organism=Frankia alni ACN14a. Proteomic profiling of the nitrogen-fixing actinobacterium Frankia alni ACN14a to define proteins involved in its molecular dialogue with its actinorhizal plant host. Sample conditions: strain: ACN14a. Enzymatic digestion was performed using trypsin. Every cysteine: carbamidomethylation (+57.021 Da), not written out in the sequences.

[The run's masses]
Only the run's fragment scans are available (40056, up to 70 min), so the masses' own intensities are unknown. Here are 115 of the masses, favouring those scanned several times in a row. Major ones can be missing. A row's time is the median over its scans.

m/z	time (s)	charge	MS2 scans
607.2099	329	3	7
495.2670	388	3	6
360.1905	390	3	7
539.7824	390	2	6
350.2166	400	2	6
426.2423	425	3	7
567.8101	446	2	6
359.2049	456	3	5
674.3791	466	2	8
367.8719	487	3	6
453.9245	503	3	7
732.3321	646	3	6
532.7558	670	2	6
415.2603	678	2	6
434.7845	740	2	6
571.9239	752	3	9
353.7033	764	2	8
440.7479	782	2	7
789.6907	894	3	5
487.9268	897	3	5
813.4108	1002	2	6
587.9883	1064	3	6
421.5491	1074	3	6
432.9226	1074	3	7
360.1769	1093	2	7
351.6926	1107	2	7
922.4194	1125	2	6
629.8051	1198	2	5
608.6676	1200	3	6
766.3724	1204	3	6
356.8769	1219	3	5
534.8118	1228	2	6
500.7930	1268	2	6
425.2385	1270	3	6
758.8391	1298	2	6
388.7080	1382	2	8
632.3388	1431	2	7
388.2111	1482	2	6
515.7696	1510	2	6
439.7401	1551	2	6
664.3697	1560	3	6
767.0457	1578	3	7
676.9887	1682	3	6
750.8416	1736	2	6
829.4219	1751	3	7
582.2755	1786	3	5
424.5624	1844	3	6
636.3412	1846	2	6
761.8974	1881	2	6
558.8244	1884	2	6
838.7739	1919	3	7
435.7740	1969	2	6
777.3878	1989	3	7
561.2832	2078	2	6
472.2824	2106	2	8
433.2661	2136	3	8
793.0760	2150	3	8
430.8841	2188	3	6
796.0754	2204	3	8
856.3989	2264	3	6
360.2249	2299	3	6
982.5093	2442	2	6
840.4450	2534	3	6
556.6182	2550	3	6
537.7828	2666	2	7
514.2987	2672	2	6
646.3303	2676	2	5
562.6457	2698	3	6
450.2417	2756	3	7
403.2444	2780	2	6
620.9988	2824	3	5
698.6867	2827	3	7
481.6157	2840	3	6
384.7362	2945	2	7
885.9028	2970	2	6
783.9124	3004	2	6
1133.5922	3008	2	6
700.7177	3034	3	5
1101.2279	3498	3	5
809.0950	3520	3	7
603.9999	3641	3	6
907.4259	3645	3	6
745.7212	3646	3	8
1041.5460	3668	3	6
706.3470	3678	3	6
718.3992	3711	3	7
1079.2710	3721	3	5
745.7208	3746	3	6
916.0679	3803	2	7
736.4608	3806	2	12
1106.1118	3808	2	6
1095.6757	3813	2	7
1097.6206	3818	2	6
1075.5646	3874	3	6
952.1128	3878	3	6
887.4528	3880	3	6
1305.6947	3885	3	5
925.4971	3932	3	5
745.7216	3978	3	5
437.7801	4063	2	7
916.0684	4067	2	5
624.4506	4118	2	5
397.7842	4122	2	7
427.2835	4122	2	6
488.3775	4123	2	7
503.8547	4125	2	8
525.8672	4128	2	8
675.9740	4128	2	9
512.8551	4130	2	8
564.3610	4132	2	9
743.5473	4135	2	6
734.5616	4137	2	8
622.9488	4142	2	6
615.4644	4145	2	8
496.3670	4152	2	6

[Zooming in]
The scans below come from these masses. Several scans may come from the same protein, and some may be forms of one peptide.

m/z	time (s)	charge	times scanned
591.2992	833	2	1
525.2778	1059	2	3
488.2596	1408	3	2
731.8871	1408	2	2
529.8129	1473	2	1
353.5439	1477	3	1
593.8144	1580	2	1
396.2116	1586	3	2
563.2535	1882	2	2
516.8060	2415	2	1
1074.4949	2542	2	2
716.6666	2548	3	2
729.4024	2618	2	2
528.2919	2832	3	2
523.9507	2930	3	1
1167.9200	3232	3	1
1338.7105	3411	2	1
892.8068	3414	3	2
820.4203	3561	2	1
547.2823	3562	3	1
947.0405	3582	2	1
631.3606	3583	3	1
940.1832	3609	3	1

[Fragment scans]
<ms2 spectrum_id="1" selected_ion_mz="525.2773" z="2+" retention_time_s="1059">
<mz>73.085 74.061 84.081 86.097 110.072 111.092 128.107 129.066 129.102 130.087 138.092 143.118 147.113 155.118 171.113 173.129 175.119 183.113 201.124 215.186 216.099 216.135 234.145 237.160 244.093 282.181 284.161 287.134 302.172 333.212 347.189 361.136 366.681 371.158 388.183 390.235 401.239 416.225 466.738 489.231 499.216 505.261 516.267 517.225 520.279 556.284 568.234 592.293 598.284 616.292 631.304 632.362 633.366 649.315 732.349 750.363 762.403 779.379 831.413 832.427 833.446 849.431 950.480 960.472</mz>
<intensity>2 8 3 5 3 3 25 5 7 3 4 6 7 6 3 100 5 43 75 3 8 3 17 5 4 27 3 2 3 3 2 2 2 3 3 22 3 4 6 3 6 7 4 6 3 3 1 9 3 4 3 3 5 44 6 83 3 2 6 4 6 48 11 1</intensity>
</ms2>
Call: VTVTGSDGVSK
Conf.: confident
Protein: Dihydrolipoyl dehydrogenase (lpd, Q0RJR2)
Fragment matches: y1 147.113 | y2 234.145 | y3 333.212 | y4 390.235 | y5 505.261 | y6 592.293 | y7 649.315 | y8 750.363 | y9 849.431 | y10 950.480 | b2 201.124 | b4 401.239 | y1-H2O 129.102 | y1-NH3 130.087 | y2-H2O 216.135 | y7-H2O 631.304 | y8-H2O 732.349 | y8-H2O++ 366.681 | y10-H2O++ 466.738 | b2-H2O 183.113 | b3-H2O 282.181 | a2 173.129 | int. TVT-H2O 284.161 | int. TVT 302.172 | int. TGSD 361.136 | immonium T 74.061 | immonium K-NH3 84.081

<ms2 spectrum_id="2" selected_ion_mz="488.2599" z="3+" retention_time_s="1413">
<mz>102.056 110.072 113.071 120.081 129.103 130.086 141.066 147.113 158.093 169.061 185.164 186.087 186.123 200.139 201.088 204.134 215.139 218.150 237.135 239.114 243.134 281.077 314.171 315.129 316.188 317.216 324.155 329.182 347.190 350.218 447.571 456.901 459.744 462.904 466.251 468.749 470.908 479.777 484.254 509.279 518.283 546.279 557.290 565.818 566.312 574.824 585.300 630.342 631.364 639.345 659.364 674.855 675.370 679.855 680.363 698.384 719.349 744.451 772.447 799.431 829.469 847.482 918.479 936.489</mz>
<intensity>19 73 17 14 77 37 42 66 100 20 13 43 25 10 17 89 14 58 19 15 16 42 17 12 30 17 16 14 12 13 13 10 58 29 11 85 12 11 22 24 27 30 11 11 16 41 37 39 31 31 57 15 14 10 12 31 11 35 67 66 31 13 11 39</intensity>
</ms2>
Call: NAELVHTLTHEAK
Conf.: confident
Protein: Dihydrolipoyl dehydrogenase (lpd, Q0RJR2)
Fragment matches: y1 147.113 | y2 218.150 | y3 347.190 | y4 484.254 | y5 585.300 | y6 698.384 | y7 799.431 | y8 936.489 | y8++ 468.749 | y9++ 518.283 | y10++ 574.824 | y11++ 639.345 | b2 186.087 | b3 315.129 | y1-H2O 129.103 | y1-NH3 130.086 | y2-H2O 200.139 | y3-H2O 329.182 | y8-H2O 918.479 | y8-H2O++ 459.744 | y10-H2O++ 565.818 | y10-NH3++ 566.312 | y11-H2O++ 630.342 | b2-NH3 169.061 | a2 158.093 | int. AE 201.088 | int. TL 215.139 | int. VH 237.135 | int. HT 239.114 | int. EL 243.134 | int. AEL 314.171 | int. TLT 316.188 | int. LVH 350.218 | immonium E 102.056 | immonium H 110.072

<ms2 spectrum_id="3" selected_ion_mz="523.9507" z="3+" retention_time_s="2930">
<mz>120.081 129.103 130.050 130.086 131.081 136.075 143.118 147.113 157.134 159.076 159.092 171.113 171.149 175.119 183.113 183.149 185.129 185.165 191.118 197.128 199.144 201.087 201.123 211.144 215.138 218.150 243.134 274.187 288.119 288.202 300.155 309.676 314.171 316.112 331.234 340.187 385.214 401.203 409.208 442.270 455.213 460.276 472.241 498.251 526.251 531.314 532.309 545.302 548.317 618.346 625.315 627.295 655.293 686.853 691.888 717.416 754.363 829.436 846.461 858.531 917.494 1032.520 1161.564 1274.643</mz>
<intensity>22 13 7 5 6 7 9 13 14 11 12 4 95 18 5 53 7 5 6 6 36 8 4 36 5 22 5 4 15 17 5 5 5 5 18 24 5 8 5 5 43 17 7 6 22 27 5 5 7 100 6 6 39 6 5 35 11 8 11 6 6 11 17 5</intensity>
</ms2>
Call: VVPLEDAEVSAELAK
Conf.: confident
Protein: Dihydrolipoyl dehydrogenase (lpd, Q0RJR2)
Fragment matches: y1 147.113 | y2 218.150 | y3 331.234 | y4 460.276 | y5 531.314 | y6 618.346 | y6++ 309.676 | y7 717.416 | y8 846.461 | y9 917.494 | y10 1032.520 | y11 1161.564 | y12 1274.643 | b2 199.144 | y1-H2O 129.103 | y1-NH3 130.086 | y2-NH3 201.123 | y4-H2O 442.270 | y8-NH3 829.436 | a2 171.149 | int. SA-CO 131.081 | int. LA-CO 157.134 | int. SA 159.076 | int. PL-CO 183.149 | int. LA 185.129 | int. VP 197.128 | int. AE 201.087 | int. PL 211.144 | int. LE-CO 215.138 | int. LE 243.134 | int. SAE 288.119 | int. AEV 300.155 | int. AEL 314.171 | int. EDA 316.112 | int. PLE 340.187 | int. SAEL 401.203 | int. PLED 455.213 | int. PLEDA 526.251 | int. PLEDAE 655.293

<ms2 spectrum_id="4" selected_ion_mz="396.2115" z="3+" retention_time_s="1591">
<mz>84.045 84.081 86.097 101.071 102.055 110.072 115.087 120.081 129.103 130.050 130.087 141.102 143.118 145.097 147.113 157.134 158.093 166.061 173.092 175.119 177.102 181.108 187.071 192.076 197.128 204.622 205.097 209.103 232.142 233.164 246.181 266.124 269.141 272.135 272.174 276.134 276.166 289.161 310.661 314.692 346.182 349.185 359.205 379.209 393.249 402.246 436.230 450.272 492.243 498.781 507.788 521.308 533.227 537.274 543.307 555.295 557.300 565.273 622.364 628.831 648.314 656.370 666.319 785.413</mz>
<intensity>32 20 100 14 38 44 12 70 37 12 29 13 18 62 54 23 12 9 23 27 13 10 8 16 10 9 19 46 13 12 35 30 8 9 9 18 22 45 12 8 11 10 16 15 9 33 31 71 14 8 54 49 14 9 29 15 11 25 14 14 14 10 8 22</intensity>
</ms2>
Call: AHGLGETAGFVK
Conf.: confident
Protein: Dihydrolipoyl dehydrogenase (lpd, Q0RJR2)
Fragment matches: y1 147.113 | y2 246.181 | y3 393.249 | y3++ 197.128 | y4 450.272 | y5 521.308 | b2 209.103 | b3 266.124 | b4 379.209 | b5 436.230 | b6 565.273 | b7 666.319 | y1-H2O 129.103 | y1-NH3 130.087 | b7-H2O 648.314 | a2 181.108 | a6 537.274 | int. GF-CO 177.102 | int. GE 187.071 | int. GF 205.097 | int. AGF 276.134 | immonium E-H2O 84.045 | immonium K-NH3 84.081 | immonium L/I 86.097 | immonium E 102.055 | immonium H 110.072 | immonium F 120.081
Looks chimeric with: TALRDVEIGGR [z=3] - b2 173.092 | y1 175.119 | y2 232.142 | y3 289.161 | y4 402.246 | b5 557.300 | b6 656.370 | b7 785.413

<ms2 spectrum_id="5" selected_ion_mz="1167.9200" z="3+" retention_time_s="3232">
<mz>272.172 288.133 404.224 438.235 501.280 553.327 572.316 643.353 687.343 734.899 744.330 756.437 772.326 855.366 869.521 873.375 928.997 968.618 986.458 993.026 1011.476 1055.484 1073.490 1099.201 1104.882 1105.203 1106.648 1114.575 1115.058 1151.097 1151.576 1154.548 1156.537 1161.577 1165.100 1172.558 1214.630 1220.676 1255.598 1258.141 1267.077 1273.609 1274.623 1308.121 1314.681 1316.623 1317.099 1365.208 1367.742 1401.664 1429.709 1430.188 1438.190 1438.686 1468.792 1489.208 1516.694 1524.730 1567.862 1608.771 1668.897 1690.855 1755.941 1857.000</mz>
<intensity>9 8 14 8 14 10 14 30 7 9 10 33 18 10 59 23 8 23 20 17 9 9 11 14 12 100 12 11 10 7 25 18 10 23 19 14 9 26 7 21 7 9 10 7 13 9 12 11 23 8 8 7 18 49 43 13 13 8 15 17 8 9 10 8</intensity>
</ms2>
Call: GTFVDDHTLSVTGADGATSTVTFDHVIIAAGATPR via the M+1 peak
Conf.: confident
Protein: Dihydrolipoyl dehydrogenase (lpd, Q0RJR2)
Fragment matches: y2 272.172 | y5 501.280 | y6 572.316 | y7 643.353 | y8 756.437 | y9 869.521 | y11++ 553.327 | y12 1220.676 | y13 1367.742 | y14 1468.792 | y14++ 734.899 | y15 1567.862 | y16 1668.897 | y17 1755.941 | y18 1857.000 | y18++ 928.997 | y20++ 993.026 | y23++ 1114.575 | y24++ 1165.100 | y25++ 1214.630 | y26++ 1258.141 | y27++ 1314.681 | y28++ 1365.208 | b7 772.326 | b8 873.375 | b9 986.458 | b10 1073.490 | b11 1172.558 | b12 1273.609 | b14 1401.664 | b15 1516.694 | b25++ 1267.077 | b26++ 1316.623 | b28++ 1429.709 | b3-H2O 288.133 | b8-H2O 855.366 | b10-H2O 1055.484 | b11-H2O 1154.548 | b12-H2O 1255.598 | a7 744.330 | p-H2O+++ 1161.577 | b12 M+1 1274.623

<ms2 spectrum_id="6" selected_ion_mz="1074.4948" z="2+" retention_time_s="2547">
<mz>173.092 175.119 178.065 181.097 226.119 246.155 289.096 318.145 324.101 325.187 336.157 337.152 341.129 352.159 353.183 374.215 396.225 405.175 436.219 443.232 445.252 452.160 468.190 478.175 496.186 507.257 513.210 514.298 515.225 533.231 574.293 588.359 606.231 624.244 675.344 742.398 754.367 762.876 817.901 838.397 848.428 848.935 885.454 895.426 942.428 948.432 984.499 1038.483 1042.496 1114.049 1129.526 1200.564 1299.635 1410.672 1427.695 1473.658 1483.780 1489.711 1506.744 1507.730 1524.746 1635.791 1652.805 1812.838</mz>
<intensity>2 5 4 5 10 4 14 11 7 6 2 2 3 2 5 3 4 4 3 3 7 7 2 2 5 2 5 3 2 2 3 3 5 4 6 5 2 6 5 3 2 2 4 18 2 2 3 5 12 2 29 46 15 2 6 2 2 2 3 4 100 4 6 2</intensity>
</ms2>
Call: ATYCQPQVASFGYTEAQAR
Conf.: confident
Protein: Dihydrolipoyl dehydrogenase (lpd, Q0RJR2)
Fragment matches: y1 175.119 | y2 246.155 | y3 374.215 | y4 445.252 | y5 574.293 | y6 675.344 | y8 895.426 | y9 1042.496 | y10 1129.526 | y11 1200.564 | y12 1299.635 | y13 1427.695 | y14 1524.746 | y14++ 762.876 | y15 1652.805 | y16 1812.838 | b2 173.092 | b3 336.157 | b4 496.186 | b5 624.244 | b8 948.432 | b13 1473.658 | y13-NH3 1410.672 | y14-H2O 1506.744 | y14-NH3 1507.730 | y14-NH3++ 754.367 | y15-NH3 1635.791 | y15-H2O++ 817.901 | b3-H2O 318.145 | b4-H2O 478.175 | b5-H2O 606.231 | a4 468.190 | int. QP 226.119 | int. CQ 289.096 | int. YC 324.101 | int. PQV 325.187 | int. PQVA 396.225 | int. YCQ 452.160

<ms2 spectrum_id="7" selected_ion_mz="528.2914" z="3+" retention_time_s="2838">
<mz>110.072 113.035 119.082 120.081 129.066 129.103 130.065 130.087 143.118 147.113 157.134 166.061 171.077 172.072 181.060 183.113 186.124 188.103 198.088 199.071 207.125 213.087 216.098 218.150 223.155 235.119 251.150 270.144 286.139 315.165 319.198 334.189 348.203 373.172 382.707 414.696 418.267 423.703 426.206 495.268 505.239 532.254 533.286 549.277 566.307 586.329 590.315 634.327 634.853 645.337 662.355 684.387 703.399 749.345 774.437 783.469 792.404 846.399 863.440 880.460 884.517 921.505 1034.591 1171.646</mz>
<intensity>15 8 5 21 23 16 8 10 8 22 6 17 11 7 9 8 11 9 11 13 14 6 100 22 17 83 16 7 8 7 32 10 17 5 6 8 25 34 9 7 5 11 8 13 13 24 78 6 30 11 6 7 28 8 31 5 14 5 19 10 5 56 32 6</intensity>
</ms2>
Call: TNVPHIFAIGDVTAK
Conf.: confident
Protein: Dihydrolipoyl dehydrogenase (lpd, Q0RJR2)
Fragment matches: y1 147.113 | y2 218.150 | y3 319.198 | y4 418.267 | y6 590.315 | y7 703.399 | y8 774.437 | y9 921.505 | y10 1034.591 | y11 1171.646 | y11++ 586.329 | y12++ 634.853 | y13++ 684.387 | b2 216.098 | b3 315.165 | b5 549.277 | b8 880.460 | y1-H2O 129.103 | y1-NH3 130.087 | b2-H2O 198.088 | b2-NH3 199.071 | b5-NH3 532.254 | b6-NH3 645.337 | b7-NH3 792.404 | b8-NH3 863.440 | a2 188.103 | int. PH-CO 207.125 | int. HI-CO 223.155 | int. PH 235.119 | int. HI 251.150 | int. IGD 286.139 | int. VPH 334.189 | int. PHI 348.203 | int. GDVT 373.172 | int. PHIF 495.268 | int. PHIFA 566.307 | immonium H 110.072 | immonium F 120.081

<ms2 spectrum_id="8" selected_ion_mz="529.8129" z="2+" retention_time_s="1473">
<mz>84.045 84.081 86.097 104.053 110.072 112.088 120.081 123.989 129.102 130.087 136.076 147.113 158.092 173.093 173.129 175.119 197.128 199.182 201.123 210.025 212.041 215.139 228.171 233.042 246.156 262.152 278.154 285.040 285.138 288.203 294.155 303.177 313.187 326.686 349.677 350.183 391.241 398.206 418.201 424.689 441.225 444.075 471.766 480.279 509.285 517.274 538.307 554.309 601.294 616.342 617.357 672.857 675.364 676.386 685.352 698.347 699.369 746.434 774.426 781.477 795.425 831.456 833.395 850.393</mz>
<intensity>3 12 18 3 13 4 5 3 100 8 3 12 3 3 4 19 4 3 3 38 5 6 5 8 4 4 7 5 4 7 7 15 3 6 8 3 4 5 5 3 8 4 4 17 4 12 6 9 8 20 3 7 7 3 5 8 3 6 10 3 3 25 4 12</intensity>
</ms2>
Call: VKGVHFLMK
Conf.: confident
Protein: Dihydrolipoyl dehydrogenase (lpd, Q0RJR2)
Fragment matches: y1 147.113 | y2 278.154 | y3 391.241 | y4 538.307 | y5 675.364 | y7 831.456 | y8++ 480.279 | b2 228.171 | b7 781.477 | y1-H2O 129.102 | y1-NH3 130.087 | y8-NH3++ 471.766 | int. GVH 294.155 | int. GVHF 441.225 | immonium K-NH3 84.081 | immonium L/I 86.097 | immonium M 104.053 | immonium H 110.072 | immonium F 120.081

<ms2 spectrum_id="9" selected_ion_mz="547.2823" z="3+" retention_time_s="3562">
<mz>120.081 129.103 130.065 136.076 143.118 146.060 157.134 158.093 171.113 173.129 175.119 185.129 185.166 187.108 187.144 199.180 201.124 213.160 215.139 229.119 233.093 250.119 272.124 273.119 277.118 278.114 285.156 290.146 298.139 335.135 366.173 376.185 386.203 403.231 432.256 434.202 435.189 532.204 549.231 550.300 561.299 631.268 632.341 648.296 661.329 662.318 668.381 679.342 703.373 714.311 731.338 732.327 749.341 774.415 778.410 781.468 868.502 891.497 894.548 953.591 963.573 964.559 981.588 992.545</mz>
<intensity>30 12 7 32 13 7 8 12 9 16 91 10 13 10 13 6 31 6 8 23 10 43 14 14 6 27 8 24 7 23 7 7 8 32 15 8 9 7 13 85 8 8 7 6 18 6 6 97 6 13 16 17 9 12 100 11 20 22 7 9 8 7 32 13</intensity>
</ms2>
Call: NYGVDVTIVEFLDR
Conf.: confident
Protein: Dihydrolipoyl dehydrogenase (lpd, Q0RJR2)
Fragment matches: y1 175.119 | y2 290.146 | y3 403.231 | y4 550.300 | y5 679.342 | y6 778.410 | y7 891.497 | y8 992.545 | b2 278.114 | b3 335.135 | b4 434.202 | b5 549.231 | b6 648.296 | b7 749.341 | y1-NH3 158.093 | y2-NH3 273.119 | y3-NH3 386.203 | y5-H2O 661.329 | y5-NH3 662.318 | b5-NH3 532.204 | b6-NH3 631.268 | b7-H2O 731.338 | b7-NH3 732.327 | a2 250.119 | int. VT-CO 173.129 | int. IV-CO 185.166 | int. TI-CO 187.144 | int. VT 201.124 | int. IV 213.160 | int. TI 215.139 | int. VE 229.119 | int. GVD 272.124 | int. EF 277.118 | int. VEF 376.185 | int. YGVD 435.189 | immonium F 120.081 | immonium Y 136.076

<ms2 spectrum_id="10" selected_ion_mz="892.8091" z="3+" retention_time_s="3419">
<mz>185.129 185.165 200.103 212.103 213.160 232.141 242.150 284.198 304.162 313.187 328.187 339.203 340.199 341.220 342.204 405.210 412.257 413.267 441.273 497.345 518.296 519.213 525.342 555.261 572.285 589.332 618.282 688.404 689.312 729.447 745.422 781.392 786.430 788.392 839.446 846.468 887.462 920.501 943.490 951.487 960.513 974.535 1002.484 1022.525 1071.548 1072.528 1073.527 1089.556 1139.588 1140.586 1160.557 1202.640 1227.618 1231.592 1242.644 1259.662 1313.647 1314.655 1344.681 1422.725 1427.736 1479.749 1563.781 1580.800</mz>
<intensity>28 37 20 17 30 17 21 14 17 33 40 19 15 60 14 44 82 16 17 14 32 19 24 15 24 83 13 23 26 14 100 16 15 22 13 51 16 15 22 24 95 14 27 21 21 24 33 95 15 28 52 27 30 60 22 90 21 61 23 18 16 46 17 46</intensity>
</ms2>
Call: VLQAIGFGPNVTGYGLENTGVALTER
Conf.: confident
Protein: Dihydrolipoyl dehydrogenase (lpd, Q0RJR2)
Fragment matches: y2 304.162 | y3 405.210 | y4 518.296 | y5 589.332 | y6 688.404 | y7 745.422 | y8 846.468 | y9 960.513 | y10 1089.556 | y11 1202.640 | y12 1259.662 | y13 1422.725 | y14 1479.749 | y15 1580.800 | b2 213.160 | b3 341.220 | b4 412.257 | b5 525.342 | y9-NH3 943.490 | y10-H2O 1071.548 | y10-NH3 1072.528 | y12-NH3 1242.644 | y15-NH3 1563.781 | a2 185.165 | a5 497.345 | int. AI 185.129 | int. QA 200.103 | int. PN 212.103 | int. LQ 242.150 | int. VAL 284.198 | int. LQA 313.187

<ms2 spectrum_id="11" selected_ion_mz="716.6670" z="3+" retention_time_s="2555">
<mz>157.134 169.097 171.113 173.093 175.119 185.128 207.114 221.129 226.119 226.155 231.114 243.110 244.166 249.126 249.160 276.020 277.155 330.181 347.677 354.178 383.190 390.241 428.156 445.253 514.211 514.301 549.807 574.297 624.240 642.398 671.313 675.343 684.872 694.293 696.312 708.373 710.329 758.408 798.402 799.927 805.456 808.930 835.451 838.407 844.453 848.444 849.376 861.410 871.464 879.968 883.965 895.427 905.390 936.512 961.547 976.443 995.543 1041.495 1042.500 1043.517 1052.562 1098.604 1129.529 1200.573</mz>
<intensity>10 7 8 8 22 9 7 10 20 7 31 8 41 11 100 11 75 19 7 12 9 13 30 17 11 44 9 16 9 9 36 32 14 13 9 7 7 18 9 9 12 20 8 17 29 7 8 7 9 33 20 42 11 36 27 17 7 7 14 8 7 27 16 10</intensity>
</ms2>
Same neutral mass as scan 6, in a different charge state and at about the same time. The peaks in common include scan 6's y1, y4, y5, y6, y8, y9, y10 and y11.
Call: ATYCQPQVASFGYTEAQAR
Conf.: confident
Protein: Dihydrolipoyl dehydrogenase (lpd, Q0RJR2)
Fragment matches: y1 175.119 | y4 445.253 | y5 574.297 | y6 675.343 | y7 838.407 | y8 895.427 | y9 1042.500 | y10 1129.529 | y11 1200.573 | b2 173.093 | b5 624.240
Looks chimeric with: YLLAATFGNVHGVYKPGNVK [z=3] - b2 277.155 | b3 390.241 | y5 514.301 | y6 642.398 | y7 805.456 | y9 961.547 | y10 1098.604

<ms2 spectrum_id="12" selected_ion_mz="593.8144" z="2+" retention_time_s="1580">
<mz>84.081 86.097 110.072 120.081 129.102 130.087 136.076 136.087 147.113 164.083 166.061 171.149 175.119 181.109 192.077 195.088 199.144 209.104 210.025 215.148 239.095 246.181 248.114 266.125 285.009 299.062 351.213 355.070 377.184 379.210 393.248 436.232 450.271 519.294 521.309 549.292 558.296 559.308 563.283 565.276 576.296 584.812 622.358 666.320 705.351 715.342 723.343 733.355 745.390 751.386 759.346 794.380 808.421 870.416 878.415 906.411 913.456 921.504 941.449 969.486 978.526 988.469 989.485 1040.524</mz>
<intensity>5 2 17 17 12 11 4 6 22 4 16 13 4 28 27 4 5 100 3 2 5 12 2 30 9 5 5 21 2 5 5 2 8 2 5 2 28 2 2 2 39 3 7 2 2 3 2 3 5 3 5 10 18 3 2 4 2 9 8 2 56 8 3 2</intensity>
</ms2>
Same neutral mass as scan 4, in a different charge state and at about the same time. Recurring here: that scan's b5, b6, b7, y1, y2, y3, y4 and y5.
Call: AHGLGETAGFVK
Conf.: confident
Protein: Dihydrolipoyl dehydrogenase (lpd, Q0RJR2)
Fragment matches: y1 147.113 | y2 246.181 | y3 393.248 | y4 450.271 | y5 521.309 | y6 622.358 | y8 808.421 | y9 921.504 | y10 978.526 | y11++ 558.296 | b2 209.104 | b3 266.125 | b4 379.210 | b5 436.232 | b6 565.276 | b7 666.320 | b9 794.380 | b10 941.449 | b11 1040.524 | y1-H2O 129.102 | y1-NH3 130.087 | y11-H2O++ 549.292 | b3-H2O 248.114 | a2 181.109 | a4 351.213 | a10 913.456 | p-H2O++ 584.812 | int. HG 195.088 | int. TAGF 377.184 | immonium K-NH3 84.081 | immonium L/I 86.097 | immonium H 110.072 | immonium F 120.081

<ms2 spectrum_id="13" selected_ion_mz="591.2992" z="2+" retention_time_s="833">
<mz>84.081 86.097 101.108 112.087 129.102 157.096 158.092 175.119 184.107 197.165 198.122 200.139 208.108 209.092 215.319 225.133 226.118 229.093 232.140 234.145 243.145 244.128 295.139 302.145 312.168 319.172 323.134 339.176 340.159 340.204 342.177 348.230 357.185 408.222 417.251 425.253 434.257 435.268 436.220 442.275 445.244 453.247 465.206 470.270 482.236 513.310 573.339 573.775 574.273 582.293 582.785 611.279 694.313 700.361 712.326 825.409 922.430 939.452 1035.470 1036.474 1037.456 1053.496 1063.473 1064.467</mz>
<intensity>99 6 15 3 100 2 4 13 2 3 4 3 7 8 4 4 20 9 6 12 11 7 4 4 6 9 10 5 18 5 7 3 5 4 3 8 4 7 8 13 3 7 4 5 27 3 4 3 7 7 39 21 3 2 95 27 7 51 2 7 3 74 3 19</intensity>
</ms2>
Call: KNNITEYSGR
Conf.: confident
Protein: Dihydrolipoyl dehydrogenase (lpd, Q0RJR2)
Fragment matches: y1 175.119 | y2 232.140 | y3 319.172 | y4 482.236 | y5 611.279 | y6 712.326 | y7 825.409 | y8 939.452 | y9 1053.496 | b2 243.145 | b3 357.185 | b4 470.270 | b6 700.361 | y1-NH3 158.092 | y3-NH3 302.145 | y4-NH3 465.206 | y6-H2O 694.313 | y8-NH3 922.430 | y9-NH3 1036.474 | b2-H2O 225.133 | b2-NH3 226.118 | b3-H2O 339.176 | b3-NH3 340.159 | b4-NH3 453.247 | a1 101.108 | a4 442.275 | p-H2O++ 582.293 | p-NH3++ 582.785 | int. NN 229.093 | int. NNI 342.177 | immonium K-NH3 84.081 | immonium L/I 86.097 | immonium R-NH3 112.087

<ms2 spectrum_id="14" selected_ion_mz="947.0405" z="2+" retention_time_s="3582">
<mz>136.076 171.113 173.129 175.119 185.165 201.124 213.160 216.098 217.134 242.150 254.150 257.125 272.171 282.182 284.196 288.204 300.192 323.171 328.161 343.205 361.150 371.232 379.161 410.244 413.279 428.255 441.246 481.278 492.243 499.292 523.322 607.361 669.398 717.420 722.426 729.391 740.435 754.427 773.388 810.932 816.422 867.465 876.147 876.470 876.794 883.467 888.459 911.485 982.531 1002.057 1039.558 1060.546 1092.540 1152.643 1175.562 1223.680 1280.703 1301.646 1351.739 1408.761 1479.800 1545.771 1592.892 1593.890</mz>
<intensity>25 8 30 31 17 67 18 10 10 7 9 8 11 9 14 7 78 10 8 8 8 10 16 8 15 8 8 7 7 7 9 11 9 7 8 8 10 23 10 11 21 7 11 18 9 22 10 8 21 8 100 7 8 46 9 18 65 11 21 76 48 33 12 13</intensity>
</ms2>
Call: SIVIAGAGAIGVEFGYVLR via the M+1 peak
Conf.: confident
Protein: Dihydrolipoyl dehydrogenase (lpd, Q0RJR2)
Fragment matches: y1 175.119 | y2 288.204 | y5 607.361 | y6 754.427 | y7 883.467 | y8 982.531 | y9 1039.558 | y10 1152.643 | y11 1223.680 | y12 1280.703 | y13 1351.739 | y14 1408.761 | y15 1479.800 | y16 1592.892 | b2 201.124 | b3 300.192 | b4 413.279 | b8 669.398 | b9 740.435 | b3-H2O 282.182 | b6-H2O 523.322 | b9-H2O 722.426 | a2 173.129 | int. IG 171.113 | int. IV-CO 185.165 | int. IV 213.160 | int. IAG 242.150 | int. AGAG 257.125 | int. VIA 284.196 | immonium Y 136.076 | y16 M+1 1593.890

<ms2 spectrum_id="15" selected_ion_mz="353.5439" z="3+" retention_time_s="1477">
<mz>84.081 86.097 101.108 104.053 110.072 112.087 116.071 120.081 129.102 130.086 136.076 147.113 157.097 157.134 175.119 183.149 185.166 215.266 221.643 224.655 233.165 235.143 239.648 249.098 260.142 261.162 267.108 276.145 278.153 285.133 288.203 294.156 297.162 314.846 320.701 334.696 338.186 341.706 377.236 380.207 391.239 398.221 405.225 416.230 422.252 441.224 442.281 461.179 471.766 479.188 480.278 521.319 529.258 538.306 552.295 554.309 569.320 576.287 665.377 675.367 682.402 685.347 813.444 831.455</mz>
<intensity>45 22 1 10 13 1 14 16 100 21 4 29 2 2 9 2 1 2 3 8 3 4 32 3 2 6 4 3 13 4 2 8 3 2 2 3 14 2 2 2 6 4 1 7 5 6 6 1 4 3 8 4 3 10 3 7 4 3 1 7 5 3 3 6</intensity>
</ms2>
The same neutral mass as scan 8, at another charge and at about the same time. The peaks in common include that scan's y1, y2, y3, y4, y5, y7 and y8++.
Call: VKGVHFLMK
Conf.: confident
Protein: Dihydrolipoyl dehydrogenase (lpd, Q0RJR2)
Fragment matches: y1 147.113 | y2 278.153 | y3 391.239 | y4 538.306 | y5 675.367 | y5++ 338.186 | y7 831.455 | y7++ 416.230 | y8++ 480.278 | b5 521.319 | b5++ 261.162 | b6++ 334.696 | y1-H2O 129.102 | y1-NH3 130.086 | y2-H2O 260.142 | y8-NH3++ 471.766 | int. GVH 294.156 | int. HFL 398.221 | int. KGVH 422.252 | int. GVHF 441.224 | int. HFLM 529.258 | immonium K-NH3 84.081 | immonium L/I 86.097 | immonium K 101.108 | immonium M 104.053 | immonium H 110.072 | immonium F 120.081

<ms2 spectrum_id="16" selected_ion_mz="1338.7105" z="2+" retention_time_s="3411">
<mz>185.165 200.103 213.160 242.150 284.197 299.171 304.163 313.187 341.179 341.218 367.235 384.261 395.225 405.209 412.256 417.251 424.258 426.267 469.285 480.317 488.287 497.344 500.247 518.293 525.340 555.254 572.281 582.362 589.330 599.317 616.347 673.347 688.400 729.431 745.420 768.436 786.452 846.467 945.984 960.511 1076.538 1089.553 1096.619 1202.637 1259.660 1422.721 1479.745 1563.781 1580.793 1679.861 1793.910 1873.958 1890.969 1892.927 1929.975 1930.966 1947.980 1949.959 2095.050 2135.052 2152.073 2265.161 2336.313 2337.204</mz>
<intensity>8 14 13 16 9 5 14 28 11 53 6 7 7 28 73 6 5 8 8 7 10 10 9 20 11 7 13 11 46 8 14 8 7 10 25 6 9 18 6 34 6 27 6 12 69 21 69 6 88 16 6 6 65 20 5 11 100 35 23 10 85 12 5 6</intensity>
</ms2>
The same neutral mass as scan 10, at another charge and at about the same time. Shared peaks include that scan's y8, y9, y10, y11, y12, y13, y14 and y15.
Call: VLQAIGFGPNVTGYGLENTGVALTER
Conf.: probable
Protein: Dihydrolipoyl dehydrogenase (lpd, Q0RJR2)
Fragment matches: y2 304.163 | y3 405.209 | y4 518.293 | y5 589.330 | y6 688.400 | y7 745.420 | y8 846.467 | y9 960.511 | y10 1089.553 | y11 1202.637 | y12 1259.660 | y13 1422.721 | y14 1479.745 | y15 1580.793 | y16 1679.861 | y17 1793.910 | y18 1890.969 | y18++ 945.984 | y19 1947.980 | y20 2095.050 | y21 2152.073 | y21++ 1076.538 | y22 2265.161 | b2 213.160 | b3 341.218 | b4 412.256 | b5 525.340 | b6 582.362 | b7 729.431 | b8 786.452 | b11 1096.619 | y19-H2O 1929.975 | y19-NH3 1930.966 | y21-NH3 2135.052 | b4-NH3 395.225 | b8-H2O 768.436 | a2 185.165 | a4 384.261 | a5 497.344 | int. QA 200.103 | int. LQ 242.150 | int. VAL 284.197 | int. LQA 313.187

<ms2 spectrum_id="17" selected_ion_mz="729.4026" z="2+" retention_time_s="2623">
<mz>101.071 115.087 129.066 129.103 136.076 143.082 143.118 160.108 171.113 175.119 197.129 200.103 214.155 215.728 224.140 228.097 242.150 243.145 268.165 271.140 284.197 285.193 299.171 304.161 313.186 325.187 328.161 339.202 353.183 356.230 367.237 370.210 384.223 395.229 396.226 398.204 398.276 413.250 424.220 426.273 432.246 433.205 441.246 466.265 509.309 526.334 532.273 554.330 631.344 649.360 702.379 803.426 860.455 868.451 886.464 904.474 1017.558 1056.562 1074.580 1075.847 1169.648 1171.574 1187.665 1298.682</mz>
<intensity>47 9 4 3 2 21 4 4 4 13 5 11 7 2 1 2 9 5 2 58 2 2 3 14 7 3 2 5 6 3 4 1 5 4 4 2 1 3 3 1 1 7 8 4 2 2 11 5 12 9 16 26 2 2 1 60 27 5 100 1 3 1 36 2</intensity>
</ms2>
Call: AAQLGLTTAVVEER
Conf.: confident
Protein: Dihydrolipoyl dehydrogenase (lpd, Q0RJR2)
Fragment matches: y1 175.119 | y2 304.161 | y3 433.205 | y4 532.273 | y5 631.344 | y6 702.379 | y7 803.426 | y8 904.474 | y9 1017.558 | y10 1074.580 | y11 1187.665 | b2 143.082 | b3 271.140 | b4 384.223 | b5 441.246 | b6 554.330 | y8-H2O 886.464 | y10-H2O 1056.562 | y11-H2O 1169.648 | y12-H2O++ 649.360 | b5-NH3 424.220 | a2 115.087 | a3 243.145 | a4 356.230 | a5 413.250 | a6 526.334 | int. LG-CO 143.118 | int. LG 171.113 | int. AQ 200.103 | int. QL-CO 214.155 | int. QL 242.150 | int. LGL 284.197 | int. QLG 299.171 | int. AQL 313.186 | int. AQLG 370.210 | immonium Q 101.071

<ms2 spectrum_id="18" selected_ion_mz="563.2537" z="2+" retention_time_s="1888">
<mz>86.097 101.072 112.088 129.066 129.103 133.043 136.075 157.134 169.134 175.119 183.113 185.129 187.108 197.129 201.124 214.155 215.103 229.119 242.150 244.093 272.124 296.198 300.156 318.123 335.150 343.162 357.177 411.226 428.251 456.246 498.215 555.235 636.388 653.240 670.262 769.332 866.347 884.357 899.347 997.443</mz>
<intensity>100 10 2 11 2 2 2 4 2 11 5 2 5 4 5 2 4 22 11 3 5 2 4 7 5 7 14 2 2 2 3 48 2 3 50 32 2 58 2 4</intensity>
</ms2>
Call: GAIDVDGYCR
Conf.: confident
Protein: Dihydrolipoyl dehydrogenase (lpd, Q0RJR2)
Fragment matches: y1 175.119 | y2 335.150 | y3 498.215 | y4 555.235 | y5 670.262 | y6 769.332 | y7 884.357 | y8 997.443 | b2 129.066 | b3 242.150 | b4 357.177 | b5 456.246 | y2-NH3 318.123 | y5-NH3 653.240 | y7-H2O 866.347 | a2 101.072 | a3 214.155 | a5 428.251 | int. AI-CO 157.134 | int. AI 185.129 | int. DV-CO 187.108 | int. ID-CO 201.124 | int. DV 215.103 | int. ID 229.119 | int. VDG 272.124 | int. AID 300.156 | immonium L/I 86.097 | immonium R-NH3 112.088 | immonium C(cam) 133.043 | immonium Y 136.075

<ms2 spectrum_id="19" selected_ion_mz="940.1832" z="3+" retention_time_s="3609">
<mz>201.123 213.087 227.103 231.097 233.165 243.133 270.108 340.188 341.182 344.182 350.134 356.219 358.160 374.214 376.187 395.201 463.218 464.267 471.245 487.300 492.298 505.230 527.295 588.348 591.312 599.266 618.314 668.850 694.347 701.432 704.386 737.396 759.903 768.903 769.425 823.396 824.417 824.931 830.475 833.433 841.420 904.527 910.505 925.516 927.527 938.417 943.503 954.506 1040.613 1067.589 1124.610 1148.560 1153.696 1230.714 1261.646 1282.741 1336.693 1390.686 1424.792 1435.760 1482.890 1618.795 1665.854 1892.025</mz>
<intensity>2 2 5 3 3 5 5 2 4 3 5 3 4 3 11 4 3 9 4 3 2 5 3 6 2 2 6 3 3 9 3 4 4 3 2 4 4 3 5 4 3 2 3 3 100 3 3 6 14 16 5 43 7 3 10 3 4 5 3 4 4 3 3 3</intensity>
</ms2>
Call: YGELLGAHLIGPDVTELLPELTLAQR
Conf.: confident
Protein: Dihydrolipoyl dehydrogenase (lpd, Q0RJR2)
Fragment matches: y3 374.214 | y4 487.300 | y5 588.348 | y6 701.432 | y7 830.475 | y8 927.527 | y8++ 464.267 | y9 1040.613 | y10 1153.696 | y11 1282.741 | b3 350.134 | b4 463.218 | b8 841.420 | b9 954.506 | b10 1067.589 | b11 1124.610 | b13 1336.693 | b13++ 668.850 | b14 1435.760 | b15++ 768.903 | b16 1665.854 | b16++ 833.433 | b18 1892.025 | y8-NH3 910.505 | b15-H2O++ 759.903 | b16-H2O++ 824.417 | int. VT 201.123 | int. PD 213.087 | int. PE 227.103 | int. TE 231.097 | int. EL 243.133 | int. GPD 270.108 | int. LPE 340.188 | int. TEL 344.182 | int. ELL 356.219

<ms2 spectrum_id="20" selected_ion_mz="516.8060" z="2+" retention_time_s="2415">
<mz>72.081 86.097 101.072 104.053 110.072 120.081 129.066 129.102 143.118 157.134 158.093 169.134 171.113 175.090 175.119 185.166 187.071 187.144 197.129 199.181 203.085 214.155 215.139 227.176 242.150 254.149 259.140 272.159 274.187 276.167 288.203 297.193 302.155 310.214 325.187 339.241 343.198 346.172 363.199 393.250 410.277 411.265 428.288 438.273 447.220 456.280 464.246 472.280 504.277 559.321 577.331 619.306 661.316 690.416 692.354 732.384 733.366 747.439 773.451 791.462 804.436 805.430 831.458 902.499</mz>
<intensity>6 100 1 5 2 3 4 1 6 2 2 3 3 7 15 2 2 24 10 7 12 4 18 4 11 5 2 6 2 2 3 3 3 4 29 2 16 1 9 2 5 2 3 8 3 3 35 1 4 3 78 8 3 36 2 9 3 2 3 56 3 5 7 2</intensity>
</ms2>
Call: AGITILTSTR
Conf.: confident
Protein: Dihydrolipoyl dehydrogenase (lpd, Q0RJR2)
Fragment matches: y1 175.119 | y2 276.167 | y3 363.199 | y4 464.246 | y5 577.331 | y6 690.416 | y7 791.462 | b2 129.066 | b3 242.150 | b4 343.198 | b5 456.280 | y1-NH3 158.093 | y2-NH3 259.140 | y3-NH3 346.172 | y4-NH3 447.220 | y5-H2O 559.321 | y7-H2O 773.451 | y9-H2O++ 472.280 | b4-H2O 325.187 | b5-H2O 438.273 | a2 101.072 | a3 214.155 | a5 428.288 | int. GI-CO 143.118 | int. GI 171.113 | int. IT-CO 187.144 | int. IT-H2O 197.129 | int. IL-CO 199.181 | int. IT 215.139 | int. IL 227.176 | int. GIT-H2O 254.149 | int. GIT 272.159 | immonium L/I 86.097

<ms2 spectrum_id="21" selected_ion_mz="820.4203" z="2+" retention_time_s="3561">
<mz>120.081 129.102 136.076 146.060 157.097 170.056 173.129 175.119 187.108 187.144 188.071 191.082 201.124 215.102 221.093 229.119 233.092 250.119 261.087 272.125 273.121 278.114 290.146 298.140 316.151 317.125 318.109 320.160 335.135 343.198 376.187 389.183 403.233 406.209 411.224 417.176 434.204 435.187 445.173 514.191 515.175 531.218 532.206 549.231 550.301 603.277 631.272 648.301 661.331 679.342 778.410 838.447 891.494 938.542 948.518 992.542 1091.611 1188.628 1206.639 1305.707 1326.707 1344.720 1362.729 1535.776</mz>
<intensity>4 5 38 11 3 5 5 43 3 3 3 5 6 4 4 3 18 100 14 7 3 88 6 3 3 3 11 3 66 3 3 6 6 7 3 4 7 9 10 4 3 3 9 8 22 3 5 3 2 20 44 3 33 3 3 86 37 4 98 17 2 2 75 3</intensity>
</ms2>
The same neutral mass as scan 9, in a different charge state and at about the same time. The peaks in common include scan 9's y1, y2, y3, y4, y5, y6, y7 and y8.
Call: NYGVDVTIVEFLDR
Conf.: confident
Protein: Dihydrolipoyl dehydrogenase (lpd, Q0RJR2)
Fragment matches: y1 175.119 | y2 290.146 | y3 403.233 | y4 550.301 | y5 679.342 | y6 778.410 | y7 891.494 | y8 992.542 | y9 1091.611 | y10 1206.639 | y11 1305.707 | y12 1362.729 | b2 278.114 | b3 335.135 | b4 434.204 | b5 549.231 | b6 648.301 | y2-NH3 273.121 | y5-H2O 661.331 | y10-H2O 1188.628 | y12-H2O 1344.720 | b2-NH3 261.087 | b3-H2O 317.125 | b3-NH3 318.109 | b4-NH3 417.176 | b5-H2O 531.218 | b5-NH3 532.206 | b6-NH3 631.272 | a2 250.119 | a4 406.209 | int. GV-CO 129.102 | int. GV 157.097 | int. VT-CO 173.129 | int. VD-CO 187.108 | int. VT 201.124 | int. VD 215.102 | int. YG 221.093 | int. VE 229.119 | int. GVD 272.125 | int. DVT-H2O 298.140 | int. DVT 316.151 | int. YGV 320.160 | int. VEF 376.187 | int. YGVD 435.187 | immonium F 120.081 | immonium Y 136.076

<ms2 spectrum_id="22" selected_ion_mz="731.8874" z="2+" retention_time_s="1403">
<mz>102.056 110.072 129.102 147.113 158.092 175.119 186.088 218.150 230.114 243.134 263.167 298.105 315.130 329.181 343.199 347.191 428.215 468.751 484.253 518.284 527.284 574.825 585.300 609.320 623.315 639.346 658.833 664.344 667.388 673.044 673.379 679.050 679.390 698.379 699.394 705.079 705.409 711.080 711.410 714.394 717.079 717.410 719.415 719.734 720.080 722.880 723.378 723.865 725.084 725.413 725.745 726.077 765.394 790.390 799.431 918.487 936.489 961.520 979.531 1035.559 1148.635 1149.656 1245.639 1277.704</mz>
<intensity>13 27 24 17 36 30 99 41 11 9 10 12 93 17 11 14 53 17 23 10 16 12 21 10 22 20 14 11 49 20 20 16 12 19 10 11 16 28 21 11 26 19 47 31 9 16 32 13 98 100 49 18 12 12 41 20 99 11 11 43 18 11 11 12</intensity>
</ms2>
The same neutral mass as scan 2, at another charge and at about the same time. Recurring here: scan 2's y5, y6, y7, y8, y8++, y9++, y10++ and y11++.
Call: NAELVHTLTHEAK
Conf.: confident
Protein: Dihydrolipoyl dehydrogenase (lpd, Q0RJR2)
Fragment matches: y1 147.113 | y2 218.150 | y3 347.191 | y4 484.253 | y5 585.300 | y6 698.379 | y7 799.431 | y8 936.489 | y8++ 468.751 | y9 1035.559 | y9++ 518.284 | y10 1148.635 | y10++ 574.825 | y11++ 639.346 | b2 186.088 | b3 315.130 | b4 428.215 | b5 527.284 | b6 664.344 | b7 765.394 | b9 979.531 | b11++ 623.315 | b12++ 658.833 | y1-H2O 129.102 | y3-H2O 329.181 | y8-H2O 918.487 | b3-NH3 298.105 | b9-H2O 961.520 | a2 158.092 | p-H2O++ 722.880 | p-NH3++ 723.378 | int. EL 243.134 | immonium E 102.056 | immonium H 110.072

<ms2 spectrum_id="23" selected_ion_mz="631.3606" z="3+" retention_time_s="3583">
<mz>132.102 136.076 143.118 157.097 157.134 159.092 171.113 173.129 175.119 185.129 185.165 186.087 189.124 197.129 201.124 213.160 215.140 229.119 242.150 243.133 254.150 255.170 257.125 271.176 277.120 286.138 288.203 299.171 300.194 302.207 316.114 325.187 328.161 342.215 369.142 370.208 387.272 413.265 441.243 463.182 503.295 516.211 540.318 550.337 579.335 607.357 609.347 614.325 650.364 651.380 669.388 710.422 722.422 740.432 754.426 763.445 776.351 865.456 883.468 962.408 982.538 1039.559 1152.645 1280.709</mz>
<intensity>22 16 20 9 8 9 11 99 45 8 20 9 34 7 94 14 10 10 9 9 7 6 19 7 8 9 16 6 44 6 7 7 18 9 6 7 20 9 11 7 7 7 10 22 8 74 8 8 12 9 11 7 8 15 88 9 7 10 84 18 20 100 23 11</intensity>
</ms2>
Call: SIVIAGAGAIGVEFGYVLR
Conf.: confident
Protein: Dihydrolipoyl dehydrogenase (lpd, Q0RJR2)
Fragment matches: y1 175.119 | y2 288.203 | y3 387.272 | y4 550.337 | y5 607.357 | y6 754.426 | y7 883.468 | y8 982.538 | y9 1039.559 | y10 1152.645 | y12 1280.709 | b2 201.124 | b3 300.194 | b8 669.388 | b9 740.432 | y2-NH3 271.176 | y7-H2O 865.456 | b8-H2O 651.380 | b9-H2O 722.422 | a2 173.129 | int. IG-CO 143.118 | int. GV 157.097 | int. IA-CO 157.134 | int. IG 171.113 | int. IA 185.129 | int. IV-CO 185.165 | int. GAG 186.087 | int. IV 213.160 | int. VE 229.119 | int. IAG 242.150 | int. AGAG 257.125 | int. EF 277.120 | int. GVE 286.138 | int. GAIG 299.171 | immonium Y 136.076

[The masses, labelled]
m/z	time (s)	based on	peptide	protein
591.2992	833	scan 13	KNNITEYSGR	lpd
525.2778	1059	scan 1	VTVTGSDGVSK	lpd
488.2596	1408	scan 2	NAELVHTLTHEAK	lpd
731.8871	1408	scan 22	NAELVHTLTHEAK	lpd
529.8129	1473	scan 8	VKGVHFLMK	lpd
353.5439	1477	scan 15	VKGVHFLMK	lpd
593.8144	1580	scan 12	AHGLGETAGFVK	lpd
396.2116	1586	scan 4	AHGLGETAGFVK	lpd
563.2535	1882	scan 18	GAIDVDGYCR	lpd
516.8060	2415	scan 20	AGITILTSTR	lpd
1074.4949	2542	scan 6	ATYCQPQVASFGYTEAQAR	lpd
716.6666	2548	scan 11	ATYCQPQVASFGYTEAQAR	lpd
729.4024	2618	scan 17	AAQLGLTTAVVEER	lpd
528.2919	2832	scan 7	TNVPHIFAIGDVTAK	lpd
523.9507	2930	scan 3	VVPLEDAEVSAELAK	lpd
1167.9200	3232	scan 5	GTFVDDHTLSVTGADGATSTVTFDHVIIAAGATPR via the M+1 peak	lpd
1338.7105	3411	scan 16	VLQAIGFGPNVTGYGLENTGVALTER	lpd
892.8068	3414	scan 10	VLQAIGFGPNVTGYGLENTGVALTER	lpd
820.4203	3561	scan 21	NYGVDVTIVEFLDR	lpd
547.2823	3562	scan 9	NYGVDVTIVEFLDR	lpd
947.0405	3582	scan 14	SIVIAGAGAIGVEFGYVLR via the M+1 peak	lpd
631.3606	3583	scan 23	SIVIAGAGAIGVEFGYVLR	lpd
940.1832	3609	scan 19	YGELLGAHLIGPDVTELLPELTLAQR	lpd

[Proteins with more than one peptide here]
- Scans 1, 2, 3, 4, 5, 6, 7, 8, 9, 10, 11, 12, 13, 14, 15, 16, 17, 18, 19, 20, 21, 22 and 23: 16 peptides of Dihydrolipoyl dehydrogenase (lpd, Q0RJR2). These scans cover residues 6-19, 39-51, 80-133, 159-206, 211-220, 233-243, 250-300, 334-352, 371-382 and 389-414 of its 450 residues.